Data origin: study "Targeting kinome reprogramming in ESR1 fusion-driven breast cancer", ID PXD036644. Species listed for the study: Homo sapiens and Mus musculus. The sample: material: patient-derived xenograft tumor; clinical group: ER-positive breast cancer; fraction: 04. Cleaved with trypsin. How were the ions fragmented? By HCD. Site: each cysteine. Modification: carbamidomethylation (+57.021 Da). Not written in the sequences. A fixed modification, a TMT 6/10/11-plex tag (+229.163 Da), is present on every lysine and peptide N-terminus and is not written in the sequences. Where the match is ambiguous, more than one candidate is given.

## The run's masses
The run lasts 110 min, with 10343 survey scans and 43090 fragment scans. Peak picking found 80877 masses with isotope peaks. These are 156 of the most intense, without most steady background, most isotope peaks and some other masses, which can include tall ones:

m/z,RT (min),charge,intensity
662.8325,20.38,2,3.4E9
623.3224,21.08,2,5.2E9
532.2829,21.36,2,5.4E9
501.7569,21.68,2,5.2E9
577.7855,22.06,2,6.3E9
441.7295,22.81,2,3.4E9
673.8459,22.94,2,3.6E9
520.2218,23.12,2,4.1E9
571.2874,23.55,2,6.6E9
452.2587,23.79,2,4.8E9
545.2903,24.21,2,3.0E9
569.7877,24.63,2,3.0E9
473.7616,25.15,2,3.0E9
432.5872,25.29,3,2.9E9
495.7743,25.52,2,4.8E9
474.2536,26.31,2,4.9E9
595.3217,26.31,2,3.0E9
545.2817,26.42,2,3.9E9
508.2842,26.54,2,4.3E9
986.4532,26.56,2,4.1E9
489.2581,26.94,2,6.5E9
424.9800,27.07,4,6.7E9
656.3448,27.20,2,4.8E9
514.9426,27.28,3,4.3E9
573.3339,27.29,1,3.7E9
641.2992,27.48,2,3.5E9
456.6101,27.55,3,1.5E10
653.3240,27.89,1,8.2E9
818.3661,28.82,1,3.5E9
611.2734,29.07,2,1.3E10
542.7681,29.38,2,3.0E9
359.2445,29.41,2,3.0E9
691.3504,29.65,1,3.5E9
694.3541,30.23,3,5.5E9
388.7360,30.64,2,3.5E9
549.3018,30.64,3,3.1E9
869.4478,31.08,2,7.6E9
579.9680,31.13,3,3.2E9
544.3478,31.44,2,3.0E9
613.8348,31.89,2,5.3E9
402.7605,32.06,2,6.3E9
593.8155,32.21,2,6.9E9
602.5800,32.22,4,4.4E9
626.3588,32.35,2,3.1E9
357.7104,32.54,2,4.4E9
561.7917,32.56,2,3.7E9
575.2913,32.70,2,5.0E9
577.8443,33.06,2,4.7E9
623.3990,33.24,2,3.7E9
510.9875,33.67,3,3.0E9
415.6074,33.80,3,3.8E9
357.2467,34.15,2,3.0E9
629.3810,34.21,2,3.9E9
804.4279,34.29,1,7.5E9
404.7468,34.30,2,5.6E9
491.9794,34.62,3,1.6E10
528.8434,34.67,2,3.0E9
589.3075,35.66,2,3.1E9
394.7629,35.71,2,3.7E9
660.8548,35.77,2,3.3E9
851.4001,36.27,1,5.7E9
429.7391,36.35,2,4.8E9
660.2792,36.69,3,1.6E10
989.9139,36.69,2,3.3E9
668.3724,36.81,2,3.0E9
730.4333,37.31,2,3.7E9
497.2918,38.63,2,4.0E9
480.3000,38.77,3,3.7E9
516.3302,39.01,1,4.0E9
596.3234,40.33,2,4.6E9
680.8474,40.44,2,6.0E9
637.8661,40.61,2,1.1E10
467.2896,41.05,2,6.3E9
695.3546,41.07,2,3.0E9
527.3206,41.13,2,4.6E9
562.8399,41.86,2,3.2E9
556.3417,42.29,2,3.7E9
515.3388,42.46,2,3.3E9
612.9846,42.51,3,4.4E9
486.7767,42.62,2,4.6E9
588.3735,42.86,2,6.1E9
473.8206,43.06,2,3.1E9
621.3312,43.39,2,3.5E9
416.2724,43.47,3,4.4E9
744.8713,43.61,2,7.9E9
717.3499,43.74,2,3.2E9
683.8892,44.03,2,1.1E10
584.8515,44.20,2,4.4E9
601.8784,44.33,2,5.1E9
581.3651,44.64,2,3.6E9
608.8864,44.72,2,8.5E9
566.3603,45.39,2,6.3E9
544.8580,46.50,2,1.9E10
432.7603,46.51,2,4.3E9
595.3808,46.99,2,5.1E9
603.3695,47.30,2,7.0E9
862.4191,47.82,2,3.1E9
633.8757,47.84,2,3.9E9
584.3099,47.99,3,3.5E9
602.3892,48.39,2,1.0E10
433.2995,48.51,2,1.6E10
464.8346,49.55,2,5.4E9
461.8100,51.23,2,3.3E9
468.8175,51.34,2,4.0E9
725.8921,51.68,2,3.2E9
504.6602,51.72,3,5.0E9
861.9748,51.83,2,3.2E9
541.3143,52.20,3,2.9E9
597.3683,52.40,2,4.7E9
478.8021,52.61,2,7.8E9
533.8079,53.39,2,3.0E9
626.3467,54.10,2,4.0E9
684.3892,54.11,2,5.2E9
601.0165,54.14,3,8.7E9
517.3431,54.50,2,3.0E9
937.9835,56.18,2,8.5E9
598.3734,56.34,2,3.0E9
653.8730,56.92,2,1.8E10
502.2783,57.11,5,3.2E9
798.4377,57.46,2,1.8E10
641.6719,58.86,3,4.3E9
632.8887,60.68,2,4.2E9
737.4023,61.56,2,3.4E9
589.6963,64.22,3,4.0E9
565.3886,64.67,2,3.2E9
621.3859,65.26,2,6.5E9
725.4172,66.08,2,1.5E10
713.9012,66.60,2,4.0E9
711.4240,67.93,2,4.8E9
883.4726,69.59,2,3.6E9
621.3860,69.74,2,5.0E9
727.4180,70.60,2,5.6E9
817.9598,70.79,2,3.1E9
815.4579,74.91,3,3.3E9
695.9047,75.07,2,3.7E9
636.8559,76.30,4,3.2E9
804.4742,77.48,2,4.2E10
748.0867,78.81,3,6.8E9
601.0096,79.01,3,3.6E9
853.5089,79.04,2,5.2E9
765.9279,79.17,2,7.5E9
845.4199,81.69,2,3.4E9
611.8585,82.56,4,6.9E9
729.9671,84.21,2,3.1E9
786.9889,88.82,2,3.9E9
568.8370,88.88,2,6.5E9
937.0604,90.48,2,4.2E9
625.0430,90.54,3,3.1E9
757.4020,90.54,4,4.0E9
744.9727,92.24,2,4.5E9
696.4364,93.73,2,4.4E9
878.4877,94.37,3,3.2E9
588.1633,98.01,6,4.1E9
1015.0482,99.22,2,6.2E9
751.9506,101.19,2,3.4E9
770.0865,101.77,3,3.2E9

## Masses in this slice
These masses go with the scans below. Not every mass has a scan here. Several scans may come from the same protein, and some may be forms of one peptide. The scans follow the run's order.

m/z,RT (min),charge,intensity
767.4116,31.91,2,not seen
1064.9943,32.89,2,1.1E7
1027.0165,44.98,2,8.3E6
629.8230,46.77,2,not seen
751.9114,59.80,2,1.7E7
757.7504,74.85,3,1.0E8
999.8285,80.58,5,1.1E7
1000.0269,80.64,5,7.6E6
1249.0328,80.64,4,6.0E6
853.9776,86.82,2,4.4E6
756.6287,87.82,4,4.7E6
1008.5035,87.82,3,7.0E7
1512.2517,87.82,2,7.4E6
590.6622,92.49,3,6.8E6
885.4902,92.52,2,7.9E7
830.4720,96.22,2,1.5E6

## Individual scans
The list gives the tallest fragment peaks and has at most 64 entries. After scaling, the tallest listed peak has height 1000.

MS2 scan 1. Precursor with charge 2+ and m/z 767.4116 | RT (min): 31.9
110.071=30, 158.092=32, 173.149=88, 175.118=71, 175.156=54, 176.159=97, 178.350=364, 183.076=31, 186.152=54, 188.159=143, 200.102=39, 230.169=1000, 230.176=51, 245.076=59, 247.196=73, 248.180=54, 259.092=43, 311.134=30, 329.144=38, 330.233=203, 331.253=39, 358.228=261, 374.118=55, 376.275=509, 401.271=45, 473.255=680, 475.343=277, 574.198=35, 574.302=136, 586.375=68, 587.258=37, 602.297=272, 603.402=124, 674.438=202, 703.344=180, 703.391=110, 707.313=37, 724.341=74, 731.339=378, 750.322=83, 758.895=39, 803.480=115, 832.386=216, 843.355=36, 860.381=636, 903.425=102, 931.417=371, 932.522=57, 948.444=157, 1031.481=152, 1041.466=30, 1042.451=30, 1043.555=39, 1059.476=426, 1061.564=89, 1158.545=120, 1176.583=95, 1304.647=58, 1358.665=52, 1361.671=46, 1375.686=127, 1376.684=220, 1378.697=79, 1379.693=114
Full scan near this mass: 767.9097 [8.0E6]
Match: QDEEEAQVK
How sure: near certain, 99%
Other candidates: none
Source protein: mRNA export factor GLE1 (GLE1, Q53GS7, Homo sapiens)
Marked peaks:
  200.102 AQ internal
  230.169 tag ion
  245.076 DE internal
  259.092 EE internal
  311.134 EAQ-H2O internal
  329.144 EAQ internal
  330.233 a1
  358.228 b1
  374.118 DEE internal
  376.275 y1
  473.255 b2
  475.343 y2
  574.302 a3
  586.375 y3-NH3
  602.297 b3
  603.402 y3
  674.438 y4
  703.344 a4
  731.339 b4
  758.895 prec-NH3++
  803.480 y5
  832.386 a5
  843.355 b5-NH3
  860.381 b5
  903.425 a6
  931.417 b6
  932.522 y6
  1031.481 a7
  1041.466 b7-H2O
  1042.451 b7-NH3
  1043.555 y7-H2O
  1059.476 b7
  1061.564 y7
  1158.545 b8
  1176.583 y8

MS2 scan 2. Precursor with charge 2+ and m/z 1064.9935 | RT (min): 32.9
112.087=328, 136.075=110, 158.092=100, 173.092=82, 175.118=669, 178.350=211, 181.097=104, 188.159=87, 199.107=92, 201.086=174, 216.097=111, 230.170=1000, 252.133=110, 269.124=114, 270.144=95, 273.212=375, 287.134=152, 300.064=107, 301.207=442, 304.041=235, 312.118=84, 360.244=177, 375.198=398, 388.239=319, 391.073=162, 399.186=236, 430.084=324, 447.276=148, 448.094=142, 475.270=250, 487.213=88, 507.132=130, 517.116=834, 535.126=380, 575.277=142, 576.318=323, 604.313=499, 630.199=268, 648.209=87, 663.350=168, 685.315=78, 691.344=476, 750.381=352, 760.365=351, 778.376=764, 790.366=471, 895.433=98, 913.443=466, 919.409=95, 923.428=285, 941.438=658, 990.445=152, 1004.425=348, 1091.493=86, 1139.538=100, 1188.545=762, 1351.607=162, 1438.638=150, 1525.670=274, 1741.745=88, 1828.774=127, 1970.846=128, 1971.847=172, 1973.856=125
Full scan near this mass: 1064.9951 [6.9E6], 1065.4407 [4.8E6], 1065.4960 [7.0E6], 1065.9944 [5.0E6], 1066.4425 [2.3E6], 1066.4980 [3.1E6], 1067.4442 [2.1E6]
Match: ASSESSYPTAESQAEAER
How sure: near certain, 99%
Other candidates: none
Source protein: mRNA export factor GLE1 (GLE1, Q53GS7, Homo sapiens)
Marked peaks:
  112.087 Imm-R-NH3
  136.075 Imm-Y
  158.092 y1-NH3
  173.092 TA internal
  175.118 y1
  181.097 PT-H2O internal
  199.107 PT internal
  201.086 AE internal
  216.097 SQ internal
  230.170 tag ion
  252.133 PTA-H2O internal
  270.144 PTA internal
  273.212 a1
  287.134 y2-NH3
  301.207 b1
  360.244 a2
  375.198 y3
  388.239 b2
  399.186 PTAE internal
  447.276 a3
  475.270 b3
  487.213 y4-NH3
  575.277 y5
  576.318 a4
  604.313 b4
  663.350 a5
  691.344 b5
  750.381 a6
  760.365 b6-H2O
  778.376 b6
  790.366 y7
  913.443 a7
  919.409 y8
  923.428 b7-H2O
  941.438 b7
  990.445 y9
  1091.493 y10
  1139.538 b9
  1188.545 y11
  1351.607 y12
  1438.638 y13
  1525.670 y14
  1741.745 y16
  1828.774 y17

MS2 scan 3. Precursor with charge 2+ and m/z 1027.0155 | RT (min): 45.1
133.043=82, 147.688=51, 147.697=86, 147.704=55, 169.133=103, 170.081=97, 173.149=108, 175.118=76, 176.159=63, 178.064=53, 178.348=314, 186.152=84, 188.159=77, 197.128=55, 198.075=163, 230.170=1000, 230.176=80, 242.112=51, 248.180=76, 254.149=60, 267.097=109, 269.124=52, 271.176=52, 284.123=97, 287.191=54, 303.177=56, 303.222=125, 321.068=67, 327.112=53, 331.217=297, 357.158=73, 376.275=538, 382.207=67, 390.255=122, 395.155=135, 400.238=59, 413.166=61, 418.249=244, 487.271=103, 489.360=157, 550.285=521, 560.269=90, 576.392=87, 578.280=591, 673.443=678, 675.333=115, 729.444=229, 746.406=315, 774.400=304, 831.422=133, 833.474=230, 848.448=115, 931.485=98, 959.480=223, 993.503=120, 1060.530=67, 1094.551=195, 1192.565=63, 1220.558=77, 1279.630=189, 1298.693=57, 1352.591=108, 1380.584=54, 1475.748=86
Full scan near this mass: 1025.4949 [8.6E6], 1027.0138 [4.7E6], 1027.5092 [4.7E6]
Match: TSCPVGQTCCPSLK
How sure: near certain, 99%
Other candidates: none
Source protein: Progranulin (Grn, P28798, Mus musculus)
Marked peaks:
  133.043 Imm-C(cam)
  169.133 PV-CO internal
  197.128 PV internal
  230.170 tag ion
  254.149 PVG internal
  303.222 a1
  321.068 CC internal
  331.217 b1
  357.158 CPV internal
  376.275 y1
  382.207 PVGQ internal
  390.255 a2
  400.238 b2-H2O
  418.249 b2
  489.360 y2
  550.285 a3
  560.269 b3-H2O
  576.392 y3
  578.280 b3
  673.443 y4
  675.333 b4
  746.406 a5
  774.400 b5
  831.422 b6
  833.474 y5
  931.485 a7
  959.480 b7
  993.503 y6
  1060.530 b8
  1094.551 y7
  1192.565 a9
  1220.558 b9
  1279.630 y9
  1352.591 a10
  1380.584 b10
  1475.748 y11

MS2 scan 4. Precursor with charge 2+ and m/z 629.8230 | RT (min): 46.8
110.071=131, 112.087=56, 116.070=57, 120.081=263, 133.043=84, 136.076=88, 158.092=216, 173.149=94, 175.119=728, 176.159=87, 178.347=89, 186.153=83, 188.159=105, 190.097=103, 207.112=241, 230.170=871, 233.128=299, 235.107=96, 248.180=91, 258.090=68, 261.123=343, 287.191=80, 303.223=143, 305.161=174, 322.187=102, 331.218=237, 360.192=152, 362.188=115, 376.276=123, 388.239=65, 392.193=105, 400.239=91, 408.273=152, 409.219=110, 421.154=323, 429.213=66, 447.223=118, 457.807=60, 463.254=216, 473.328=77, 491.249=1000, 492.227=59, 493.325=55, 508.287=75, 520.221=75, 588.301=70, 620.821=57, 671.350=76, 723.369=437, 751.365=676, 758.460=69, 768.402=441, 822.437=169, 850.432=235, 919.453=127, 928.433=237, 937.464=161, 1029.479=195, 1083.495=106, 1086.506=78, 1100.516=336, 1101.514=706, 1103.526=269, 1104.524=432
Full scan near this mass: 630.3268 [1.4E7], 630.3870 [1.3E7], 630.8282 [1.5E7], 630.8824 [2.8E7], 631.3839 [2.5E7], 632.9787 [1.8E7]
Match: TCPYVSFR
How sure: near certain, 99%
Other candidates: none
Source protein: Prostaglandin G/H synthase 1 (PTGS1, P23219, Homo sapiens)
Marked peaks:
  112.087 Imm-R-NH3
  120.081 Imm-F
  133.043 Imm-C(cam)
  136.076 Imm-Y
  158.092 y1-NH3
  175.119 y1
  207.112 SF-CO internal
  230.170 tag ion
  233.128 PY-CO internal
  235.107 SF internal
  258.090 CP internal
  261.123 PY internal
  303.223 a1
  305.161 y2-NH3
  322.187 y2
  331.218 b1
  360.192 PYV internal
  392.193 y3-NH3
  409.219 y3
  421.154 CPY internal
  447.223 PYVS internal
  463.254 a2
  491.249 b2
  508.287 y4
  520.221 CPYV internal
  588.301 b3
  620.821 prec-H2O++
  671.350 y5
  723.369 a4
  751.365 b4
  768.402 y6
  822.437 a5
  850.432 b5
  919.453 b6-H2O
  928.433 y7
  937.464 b6

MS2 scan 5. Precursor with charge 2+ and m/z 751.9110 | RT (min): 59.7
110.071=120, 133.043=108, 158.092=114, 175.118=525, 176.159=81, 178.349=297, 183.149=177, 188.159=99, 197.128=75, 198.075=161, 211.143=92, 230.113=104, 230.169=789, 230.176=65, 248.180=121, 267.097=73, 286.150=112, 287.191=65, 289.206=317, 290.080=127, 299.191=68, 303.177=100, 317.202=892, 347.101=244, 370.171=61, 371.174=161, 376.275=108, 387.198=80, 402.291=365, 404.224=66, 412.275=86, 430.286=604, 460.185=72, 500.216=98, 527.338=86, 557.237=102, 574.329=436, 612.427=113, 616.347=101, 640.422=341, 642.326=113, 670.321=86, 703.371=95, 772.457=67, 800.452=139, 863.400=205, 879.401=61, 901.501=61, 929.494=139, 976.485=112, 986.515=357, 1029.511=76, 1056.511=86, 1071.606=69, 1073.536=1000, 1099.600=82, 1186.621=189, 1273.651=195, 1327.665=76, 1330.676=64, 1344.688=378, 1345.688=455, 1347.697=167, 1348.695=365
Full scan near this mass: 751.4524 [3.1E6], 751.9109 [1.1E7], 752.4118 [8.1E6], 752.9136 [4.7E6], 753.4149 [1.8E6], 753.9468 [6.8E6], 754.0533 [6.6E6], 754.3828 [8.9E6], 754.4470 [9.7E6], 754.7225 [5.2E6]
Match: SLPICEGLTQR
How sure: near certain, 99%
Other candidates: none
Source protein: Small ribosomal subunit protein mS39 (PTCD3, Q96EY7, Homo sapiens)
Marked peaks:
  133.043 Imm-C(cam)
  158.092 y1-NH3
  175.118 y1
  183.149 LP-CO internal
  211.143 LP internal
  230.113 TQ internal
  230.169 tag ion
  286.150 y2-NH3
  289.206 a1
  290.080 CE internal
  303.177 y2
  317.202 b1
  347.101 CEG internal
  371.174 PIC internal
  387.198 y3-NH3
  402.291 a2
  404.224 y3
  412.275 b2-H2O
  430.286 b2
  460.185 ICEG internal
  500.216 PICE internal
  527.338 b3
  557.237 PICEG internal
  574.329 y5
  612.427 a4
  640.422 b4
  670.321 PICEGL internal
  703.371 y6
  772.457 a5
  800.452 b5
  863.400 y7
  901.501 a6
  929.494 b6
  976.485 y8
  986.515 b7
  1056.511 y9-NH3
  1071.606 a8
  1073.536 y9
  1099.600 b8
  1186.621 y10

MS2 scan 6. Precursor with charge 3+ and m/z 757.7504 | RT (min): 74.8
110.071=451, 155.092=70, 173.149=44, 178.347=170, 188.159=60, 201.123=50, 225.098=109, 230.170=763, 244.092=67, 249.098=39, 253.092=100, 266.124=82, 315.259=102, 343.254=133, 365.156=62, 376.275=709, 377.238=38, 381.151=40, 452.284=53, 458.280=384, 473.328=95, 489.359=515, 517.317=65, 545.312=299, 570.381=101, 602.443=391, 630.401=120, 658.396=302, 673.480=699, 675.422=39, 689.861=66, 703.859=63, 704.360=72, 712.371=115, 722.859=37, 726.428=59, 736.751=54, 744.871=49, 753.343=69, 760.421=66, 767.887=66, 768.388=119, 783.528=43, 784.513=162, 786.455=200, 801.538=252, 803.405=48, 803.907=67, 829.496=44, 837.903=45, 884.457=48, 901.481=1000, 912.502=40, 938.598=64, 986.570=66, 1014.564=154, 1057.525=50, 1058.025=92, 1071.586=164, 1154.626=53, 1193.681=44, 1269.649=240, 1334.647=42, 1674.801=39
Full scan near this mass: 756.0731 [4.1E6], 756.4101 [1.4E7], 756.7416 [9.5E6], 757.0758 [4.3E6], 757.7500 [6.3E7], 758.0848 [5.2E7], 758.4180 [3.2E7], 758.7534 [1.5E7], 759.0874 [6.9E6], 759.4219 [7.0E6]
Match: LDSLQDIGM[+15.9949]DHQALLK
How sure: near certain, 99%
Other candidates: none
Source protein: Nucleobindin-2 (NUCB2, P80303, Homo sapiens)
Marked peaks:
  110.071 Imm-H
  201.123 SL internal
  225.098 DH-CO internal
  230.170 tag ion
  244.092 QD internal
  253.092 DH internal
  266.124 HQ internal
  315.259 a1
  343.254 b1
  376.275 y1
  381.151 DHQ internal
  458.280 b2
  489.359 y2
  517.317 a3
  545.312 b3
  602.443 y3
  630.401 a4
  658.396 b4
  673.480 y4
  784.513 y5-NH3
  786.455 b5
  801.538 y5
  884.457 b6-NH3
  901.481 b6
  938.598 y6
  986.570 a7
  1014.564 b7
  1071.586 b8
  1154.626 b9-CH4SO
  1193.681 y9-CH4SO
  1269.649 b10-CH4SO

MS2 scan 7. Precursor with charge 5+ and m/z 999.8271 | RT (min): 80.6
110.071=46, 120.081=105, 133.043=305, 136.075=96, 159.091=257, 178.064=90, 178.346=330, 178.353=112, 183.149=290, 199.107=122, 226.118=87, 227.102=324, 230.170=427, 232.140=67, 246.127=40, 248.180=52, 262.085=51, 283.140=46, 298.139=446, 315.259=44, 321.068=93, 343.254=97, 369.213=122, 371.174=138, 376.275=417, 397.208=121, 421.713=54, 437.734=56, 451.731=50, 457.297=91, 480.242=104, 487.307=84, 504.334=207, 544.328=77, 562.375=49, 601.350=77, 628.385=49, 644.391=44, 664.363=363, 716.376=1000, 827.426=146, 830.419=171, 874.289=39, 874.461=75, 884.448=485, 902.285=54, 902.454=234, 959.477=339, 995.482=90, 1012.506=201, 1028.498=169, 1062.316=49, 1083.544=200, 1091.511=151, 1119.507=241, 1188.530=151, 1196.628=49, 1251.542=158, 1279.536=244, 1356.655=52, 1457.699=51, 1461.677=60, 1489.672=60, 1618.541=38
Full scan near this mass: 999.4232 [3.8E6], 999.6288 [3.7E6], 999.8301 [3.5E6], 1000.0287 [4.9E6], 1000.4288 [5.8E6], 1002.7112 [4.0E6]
Match: LNSGDWGCCPIPEAVCCSDNQHCCPQGFTCLAQGYCQK with an M+2 precursor
How sure: toss-up, 55%
Other candidates: LNSGDWGCCPIPEAVCCSDN[+0.9840]QHCCPQGFTCLAQGYCQK with an M+1 precursor [long shot, 25%]; LNSGDWGCCPIPEAVCCSDNQ[+0.9840]HCCPQGFTCLAQGYCQK with an M+1 precursor [long shot, 5%]; LNSGDWGCCPIPEAVCCSDNQHCCPQ[+0.9840]GFTCLAQGYCQK with an M+1 precursor [long shot, 5%]
A deamidated peptide is hard to tell from a heavier isotope of the unmodified one.
Source protein: Progranulin (Grn, P28798, Mus musculus)
Marked peaks, assuming the first:
  110.071 Imm-H
  120.081 Imm-F
  133.043 Imm-C(cam)
  136.075 Imm-Y
  159.091 Imm-W
  199.107 PE-CO internal
  226.118 PQ internal
  227.102 PE internal
  230.170 tag ion
  262.085 TC internal
  283.140 PQG internal
  298.139 PEA internal
  315.259 a1
  321.068 CC internal
  343.254 b1
  371.174 CPI internal
  376.275 y1
  397.208 PEAV internal
  457.297 b2
  487.307 y2-NH3
  504.334 y2
  544.328 b3
  601.350 b4
  664.363 y3
  716.376 b5
  827.426 y4
  874.461 a6
  884.448 y5
  902.454 b6
  959.477 b7
  995.482 y6-NH3
  1012.506 y6
  1083.544 y7
  1091.511 a8
  1119.507 b8
  1196.628 y8
  1251.542 a9
  1279.536 b9
  1356.655 y9
  1457.699 y10
  1461.677 a11
  1489.672 b11

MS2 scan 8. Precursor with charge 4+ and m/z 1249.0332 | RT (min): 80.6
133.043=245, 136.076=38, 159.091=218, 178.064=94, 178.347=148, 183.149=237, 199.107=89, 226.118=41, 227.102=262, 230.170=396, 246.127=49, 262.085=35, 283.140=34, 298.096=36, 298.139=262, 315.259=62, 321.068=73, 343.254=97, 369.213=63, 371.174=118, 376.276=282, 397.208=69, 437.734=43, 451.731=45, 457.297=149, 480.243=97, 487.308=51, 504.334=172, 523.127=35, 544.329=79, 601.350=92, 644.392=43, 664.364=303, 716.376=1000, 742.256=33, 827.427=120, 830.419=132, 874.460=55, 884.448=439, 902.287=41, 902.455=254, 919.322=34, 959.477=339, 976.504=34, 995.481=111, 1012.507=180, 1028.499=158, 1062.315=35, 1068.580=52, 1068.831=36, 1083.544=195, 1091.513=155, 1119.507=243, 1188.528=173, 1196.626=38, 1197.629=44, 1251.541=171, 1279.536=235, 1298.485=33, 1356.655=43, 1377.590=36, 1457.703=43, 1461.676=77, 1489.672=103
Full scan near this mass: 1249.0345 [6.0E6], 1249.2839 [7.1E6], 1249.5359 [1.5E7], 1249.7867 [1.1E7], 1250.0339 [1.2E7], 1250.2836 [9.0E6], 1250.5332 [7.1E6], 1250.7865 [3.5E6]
Match: LNSGDWGCCPIPEAVCCSDNQHCCPQGFTCLAQGYCQK
How sure: near certain, 99%
Other candidates: none
Source protein: Progranulin (Grn, P28798, Mus musculus)
Marked peaks:
  133.043 Imm-C(cam)
  136.076 Imm-Y
  159.091 Imm-W
  199.107 PE-CO internal
  226.118 PQ internal
  227.102 PE internal
  230.170 tag ion
  262.085 TC internal
  283.140 PQG internal
  298.096 HC internal
  298.139 PEA internal
  315.259 a1
  321.068 CC internal
  343.254 b1
  371.174 CPI internal
  376.276 y1
  397.208 PEAV internal
  457.297 b2
  487.308 y2-NH3
  504.334 y2
  523.127 CCSD internal
  544.329 b3
  601.350 b4
  664.364 y3
  716.376 b5
  827.427 y4
  874.460 a6
  884.448 y5
  902.455 b6
  959.477 b7
  995.481 y6-NH3
  1012.507 y6
  1083.544 y7
  1091.513 a8
  1119.507 b8
  1196.626 y8
  1197.629 y8 M+1
  1251.541 a9
  1279.536 b9
  1356.655 y9
  1457.703 y10
  1461.676 a11
  1489.672 b11

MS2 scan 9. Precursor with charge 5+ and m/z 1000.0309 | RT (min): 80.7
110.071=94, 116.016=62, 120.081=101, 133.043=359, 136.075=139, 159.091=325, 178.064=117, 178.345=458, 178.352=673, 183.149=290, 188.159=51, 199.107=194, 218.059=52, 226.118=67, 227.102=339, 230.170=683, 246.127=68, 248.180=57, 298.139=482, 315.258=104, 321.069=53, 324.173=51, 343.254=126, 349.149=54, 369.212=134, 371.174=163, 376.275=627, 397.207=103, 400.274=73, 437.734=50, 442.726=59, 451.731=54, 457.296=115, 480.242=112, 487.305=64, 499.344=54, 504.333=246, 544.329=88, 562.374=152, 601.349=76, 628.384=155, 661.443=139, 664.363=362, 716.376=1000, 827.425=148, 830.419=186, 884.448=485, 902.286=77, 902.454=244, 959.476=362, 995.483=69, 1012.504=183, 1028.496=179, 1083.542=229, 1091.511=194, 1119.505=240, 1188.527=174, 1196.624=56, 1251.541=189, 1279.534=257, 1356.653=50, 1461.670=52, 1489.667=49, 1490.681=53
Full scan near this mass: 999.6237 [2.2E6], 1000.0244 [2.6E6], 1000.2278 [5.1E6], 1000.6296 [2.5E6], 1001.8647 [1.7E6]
Match: LNSGDWGCCPIPEAVCCSDNQHCCPQGFTCLAQGYCQK with an M+3 precursor
How sure: very likely, 90%
Other candidates: none
Source protein: Progranulin (Grn, P28798, Mus musculus)
Marked peaks:
  110.071 Imm-H
  120.081 Imm-F
  133.043 Imm-C(cam)
  136.075 Imm-Y
  159.091 Imm-W
  199.107 PE-CO internal
  218.059 GC internal
  226.118 PQ internal
  227.102 PE internal
  230.170 tag ion
  298.139 PEA internal
  315.258 a1
  321.069 CC internal
  324.173 y3-NH3++
  343.254 b1
  349.149 QGY internal
  371.174 CPI internal
  376.275 y1
  397.207 PEAV internal
  442.726 y5++
  457.296 b2
  487.305 y2-NH3
  504.333 y2
  544.329 b3
  601.349 b4
  664.363 y3
  716.376 b5
  827.425 y4
  884.448 y5
  902.454 b6
  959.476 b7
  995.483 y6-NH3
  1012.504 y6
  1083.542 y7
  1091.511 a8
  1119.505 b8
  1196.624 y8
  1251.541 a9
  1279.534 b9
  1356.653 y9
  1461.670 a11
  1489.667 b11
  1490.681 b11 M+1

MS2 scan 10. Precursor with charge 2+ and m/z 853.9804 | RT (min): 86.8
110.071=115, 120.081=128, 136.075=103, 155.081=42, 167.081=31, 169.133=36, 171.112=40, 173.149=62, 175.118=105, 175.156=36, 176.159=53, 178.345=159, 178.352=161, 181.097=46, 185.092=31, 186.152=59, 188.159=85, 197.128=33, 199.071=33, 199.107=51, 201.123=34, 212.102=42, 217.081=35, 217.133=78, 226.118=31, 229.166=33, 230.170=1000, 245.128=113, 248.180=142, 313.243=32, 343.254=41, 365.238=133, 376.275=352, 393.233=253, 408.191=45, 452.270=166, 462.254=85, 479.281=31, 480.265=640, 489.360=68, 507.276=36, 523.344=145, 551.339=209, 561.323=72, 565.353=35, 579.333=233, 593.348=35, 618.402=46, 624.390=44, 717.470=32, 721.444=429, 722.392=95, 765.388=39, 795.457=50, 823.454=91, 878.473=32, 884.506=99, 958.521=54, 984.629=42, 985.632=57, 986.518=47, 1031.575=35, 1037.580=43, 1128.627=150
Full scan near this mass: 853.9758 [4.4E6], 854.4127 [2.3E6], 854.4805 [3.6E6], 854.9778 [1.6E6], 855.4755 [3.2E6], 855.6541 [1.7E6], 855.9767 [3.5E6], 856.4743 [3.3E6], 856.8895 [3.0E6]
Match: YSVPFYPTFK
How sure: near certain, 99%
Other candidates: none
Source protein: mRNA export factor GLE1 (GLE1, Q53GS7, Homo sapiens)
Marked peaks:
  120.081 Imm-F
  136.075 Imm-Y
  169.133 VP-CO internal
  171.112 PT-CO internal
  181.097 PT-H2O internal
  197.128 VP internal
  199.107 PT internal
  217.133 PF-CO internal
  230.170 tag ion
  245.128 PF internal
  365.238 a1
  376.275 y1
  393.233 b1
  408.191 PFY internal
  452.270 a2
  462.254 b2-H2O
  480.265 b2
  523.344 y2
  551.339 a3
  561.323 b3-H2O
  579.333 b3
  624.390 y3
  721.444 y4
  795.457 a5
  823.454 b5
  884.506 y5
  958.521 a6
  986.518 b6
  1031.575 y6
  1128.627 y7

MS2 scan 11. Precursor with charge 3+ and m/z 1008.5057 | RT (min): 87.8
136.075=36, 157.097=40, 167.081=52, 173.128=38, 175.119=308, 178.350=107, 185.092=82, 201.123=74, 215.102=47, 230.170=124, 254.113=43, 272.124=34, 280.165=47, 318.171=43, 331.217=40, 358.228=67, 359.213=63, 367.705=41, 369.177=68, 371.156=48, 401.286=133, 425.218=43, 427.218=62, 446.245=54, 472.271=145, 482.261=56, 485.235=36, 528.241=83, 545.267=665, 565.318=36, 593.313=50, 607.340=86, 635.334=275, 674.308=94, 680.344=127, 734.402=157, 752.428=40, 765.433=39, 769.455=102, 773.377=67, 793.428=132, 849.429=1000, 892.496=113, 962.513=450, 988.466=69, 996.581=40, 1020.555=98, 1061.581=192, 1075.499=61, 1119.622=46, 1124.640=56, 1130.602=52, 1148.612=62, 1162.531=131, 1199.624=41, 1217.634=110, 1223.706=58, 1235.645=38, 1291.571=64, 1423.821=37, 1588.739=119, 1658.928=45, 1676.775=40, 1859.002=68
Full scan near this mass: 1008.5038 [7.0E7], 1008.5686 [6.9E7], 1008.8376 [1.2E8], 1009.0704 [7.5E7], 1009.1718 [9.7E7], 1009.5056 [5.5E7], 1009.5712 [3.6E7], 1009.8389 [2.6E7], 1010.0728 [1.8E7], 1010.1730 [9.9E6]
Match: QNYVDLVSSLSPSLESSSQVEPGTDR
How sure: near certain, 99%
Other candidates: none
Source protein: Enoyl-CoA delta isomerase 2 (ECI2, O75521, Homo sapiens)
Marked peaks:
  136.075 Imm-Y
  157.097 SP-CO internal
  167.081 SP-H2O internal
  173.128 SL-CO internal
  175.119 y1
  185.092 SP internal
  201.123 SL internal
  215.102 VD internal
  230.170 tag ion
  254.113 SPS-H2O internal
  272.124 SPS internal
  358.228 b1
  371.156 PGTD internal
  427.218 PSLE internal
  472.271 b2
  528.241 y5-NH3
  545.267 y5
  607.340 a3
  635.334 b3
  674.308 y6
  734.402 b4
  773.377 y7
  849.429 b5
  962.513 b6
  988.466 y9
  1061.581 b7
  1075.499 y10
  1130.602 b8-H2O
  1148.612 b8
  1162.531 y11
  1217.634 b9-H2O
  1235.645 b9
  1291.571 y12
  1588.739 y15

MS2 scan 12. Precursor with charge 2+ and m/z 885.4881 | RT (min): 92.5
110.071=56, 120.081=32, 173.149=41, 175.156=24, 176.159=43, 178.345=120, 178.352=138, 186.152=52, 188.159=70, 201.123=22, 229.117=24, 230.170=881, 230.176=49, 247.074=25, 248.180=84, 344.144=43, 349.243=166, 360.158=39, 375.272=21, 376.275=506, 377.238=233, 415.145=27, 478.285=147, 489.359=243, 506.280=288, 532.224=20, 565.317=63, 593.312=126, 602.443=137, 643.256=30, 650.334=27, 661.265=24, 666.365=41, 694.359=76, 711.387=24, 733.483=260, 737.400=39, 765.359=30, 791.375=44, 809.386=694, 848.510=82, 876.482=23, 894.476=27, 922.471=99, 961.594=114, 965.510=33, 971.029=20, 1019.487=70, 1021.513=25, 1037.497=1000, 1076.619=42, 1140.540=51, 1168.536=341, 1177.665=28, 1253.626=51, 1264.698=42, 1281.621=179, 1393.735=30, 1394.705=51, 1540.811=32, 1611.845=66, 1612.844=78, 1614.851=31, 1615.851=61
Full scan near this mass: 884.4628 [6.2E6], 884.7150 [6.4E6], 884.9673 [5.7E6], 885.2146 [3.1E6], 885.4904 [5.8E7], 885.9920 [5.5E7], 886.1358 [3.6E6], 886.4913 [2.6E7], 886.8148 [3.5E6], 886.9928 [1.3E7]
Match: FESTDLDMLIK
How sure: near certain, 99%
Other candidates: none
Source protein: Nucleobindin-2 (NUCB2, P80303, Homo sapiens)
Marked peaks:
  120.081 Imm-F
  201.123 DL-CO internal
  229.117 DL internal
  230.170 tag ion
  247.074 DM internal
  344.144 DLD internal
  349.243 a1
  360.158 LDM internal
  376.275 y1
  377.238 b1
  478.285 a2
  489.359 y2
  506.280 b2
  565.317 a3
  593.312 b3
  602.443 y3
  666.365 a4
  694.359 b4
  733.483 y4
  791.375 b5-H2O
  809.386 b5
  848.510 y5
  876.482 prec-H2O++
  894.476 a6
  922.471 b6
  961.594 y6
  1019.487 b7-H2O
  1037.497 b7
  1076.619 y7
  1140.540 a8
  1168.536 b8
  1177.665 y8
  1253.626 a9
  1264.698 y9
  1281.621 b9
  1393.735 y10
  1394.705 b10

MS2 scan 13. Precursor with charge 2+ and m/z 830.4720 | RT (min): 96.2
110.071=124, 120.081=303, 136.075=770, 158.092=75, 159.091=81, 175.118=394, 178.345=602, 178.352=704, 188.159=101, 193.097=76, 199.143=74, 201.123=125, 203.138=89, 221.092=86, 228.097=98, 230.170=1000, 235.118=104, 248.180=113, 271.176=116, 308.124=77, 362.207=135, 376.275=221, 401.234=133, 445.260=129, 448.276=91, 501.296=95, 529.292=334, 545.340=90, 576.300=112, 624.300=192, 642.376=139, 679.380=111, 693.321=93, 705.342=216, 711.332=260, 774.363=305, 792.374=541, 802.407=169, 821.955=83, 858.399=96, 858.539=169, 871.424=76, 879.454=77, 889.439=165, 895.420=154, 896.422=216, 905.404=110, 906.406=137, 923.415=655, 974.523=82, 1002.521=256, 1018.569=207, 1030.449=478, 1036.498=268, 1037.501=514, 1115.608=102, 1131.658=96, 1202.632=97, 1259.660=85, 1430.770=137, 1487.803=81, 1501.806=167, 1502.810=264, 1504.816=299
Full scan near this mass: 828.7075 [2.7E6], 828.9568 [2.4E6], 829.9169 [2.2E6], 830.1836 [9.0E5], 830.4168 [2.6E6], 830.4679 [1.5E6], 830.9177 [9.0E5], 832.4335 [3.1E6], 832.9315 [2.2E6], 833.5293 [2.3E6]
Match: GNQLCSLISGIIR
How sure: near certain, 99%
Other candidates: none
Source protein: mRNA export factor GLE1 (GLE1, Q53GS7, Homo sapiens)
Marked peaks:
  158.092 y1-NH3
  175.118 y1
  230.170 tag ion
  271.176 y2-NH3
  401.234 b2
  501.296 a3
  529.292 b3
  545.340 y5
  642.376 b4
  802.407 b5
  821.955 prec-NH3++
  858.539 y8
  871.424 b6-H2O
  889.439 b6
  974.523 a7
  1002.521 b7
  1018.569 y9
  1115.608 b8
  1131.658 y10
  1202.632 b9
  1259.660 b10

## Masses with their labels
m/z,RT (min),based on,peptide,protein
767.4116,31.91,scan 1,QDEEEAQVK,GLE1
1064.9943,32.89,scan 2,ASSESSYPTAESQAEAER,GLE1
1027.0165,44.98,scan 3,TSCPVGQTCCPSLK,Grn
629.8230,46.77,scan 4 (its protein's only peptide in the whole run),TCPYVSFR,PTGS1 (rests on one peptide)
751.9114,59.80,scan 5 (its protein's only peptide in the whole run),SLPICEGLTQR,PTCD3 (rests on one peptide)
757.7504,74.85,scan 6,LDSLQDIGM[+15.9949]DHQALLK,NUCB2
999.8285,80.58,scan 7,LNSGDWGCCPIPEAVCCSDNQHCCPQGFTCLAQGYCQK with an M+2 precursor (uncertain),Grn
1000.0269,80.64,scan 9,LNSGDWGCCPIPEAVCCSDNQHCCPQGFTCLAQGYCQK with an M+3 precursor,Grn
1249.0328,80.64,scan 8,LNSGDWGCCPIPEAVCCSDNQHCCPQGFTCLAQGYCQK,Grn
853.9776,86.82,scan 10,YSVPFYPTFK,GLE1
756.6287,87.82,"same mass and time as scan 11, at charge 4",QNYVDLVSSLSPSLESSSQVEPGTDR,ECI2
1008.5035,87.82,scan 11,QNYVDLVSSLSPSLESSSQVEPGTDR,ECI2
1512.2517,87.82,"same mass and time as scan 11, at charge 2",QNYVDLVSSLSPSLESSSQVEPGTDR,ECI2
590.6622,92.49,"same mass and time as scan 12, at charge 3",FESTDLDMLIK,NUCB2
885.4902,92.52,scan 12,FESTDLDMLIK,NUCB2
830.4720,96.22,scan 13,GNQLCSLISGIIR,GLE1

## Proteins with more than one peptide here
- Scans 1, 2, 10 and 13: 4 peptides of mRNA export factor GLE1 (GLE1, Q53GS7, Homo sapiens). These scans cover residues 283-313, 339-347 and 530-539 of its 698 residues.
- Scans 3, 7, 8 and 9: 2 peptides of Progranulin (Grn, P28798, Mus musculus). These scans cover residues 379-416 and 446-459 of its 589 residues.
- Scans 6 and 12: 2 peptides of Nucleobindin-2 (NUCB2, P80303, Homo sapiens). These scans cover residues 122-137 and 150-160 of its 420 residues.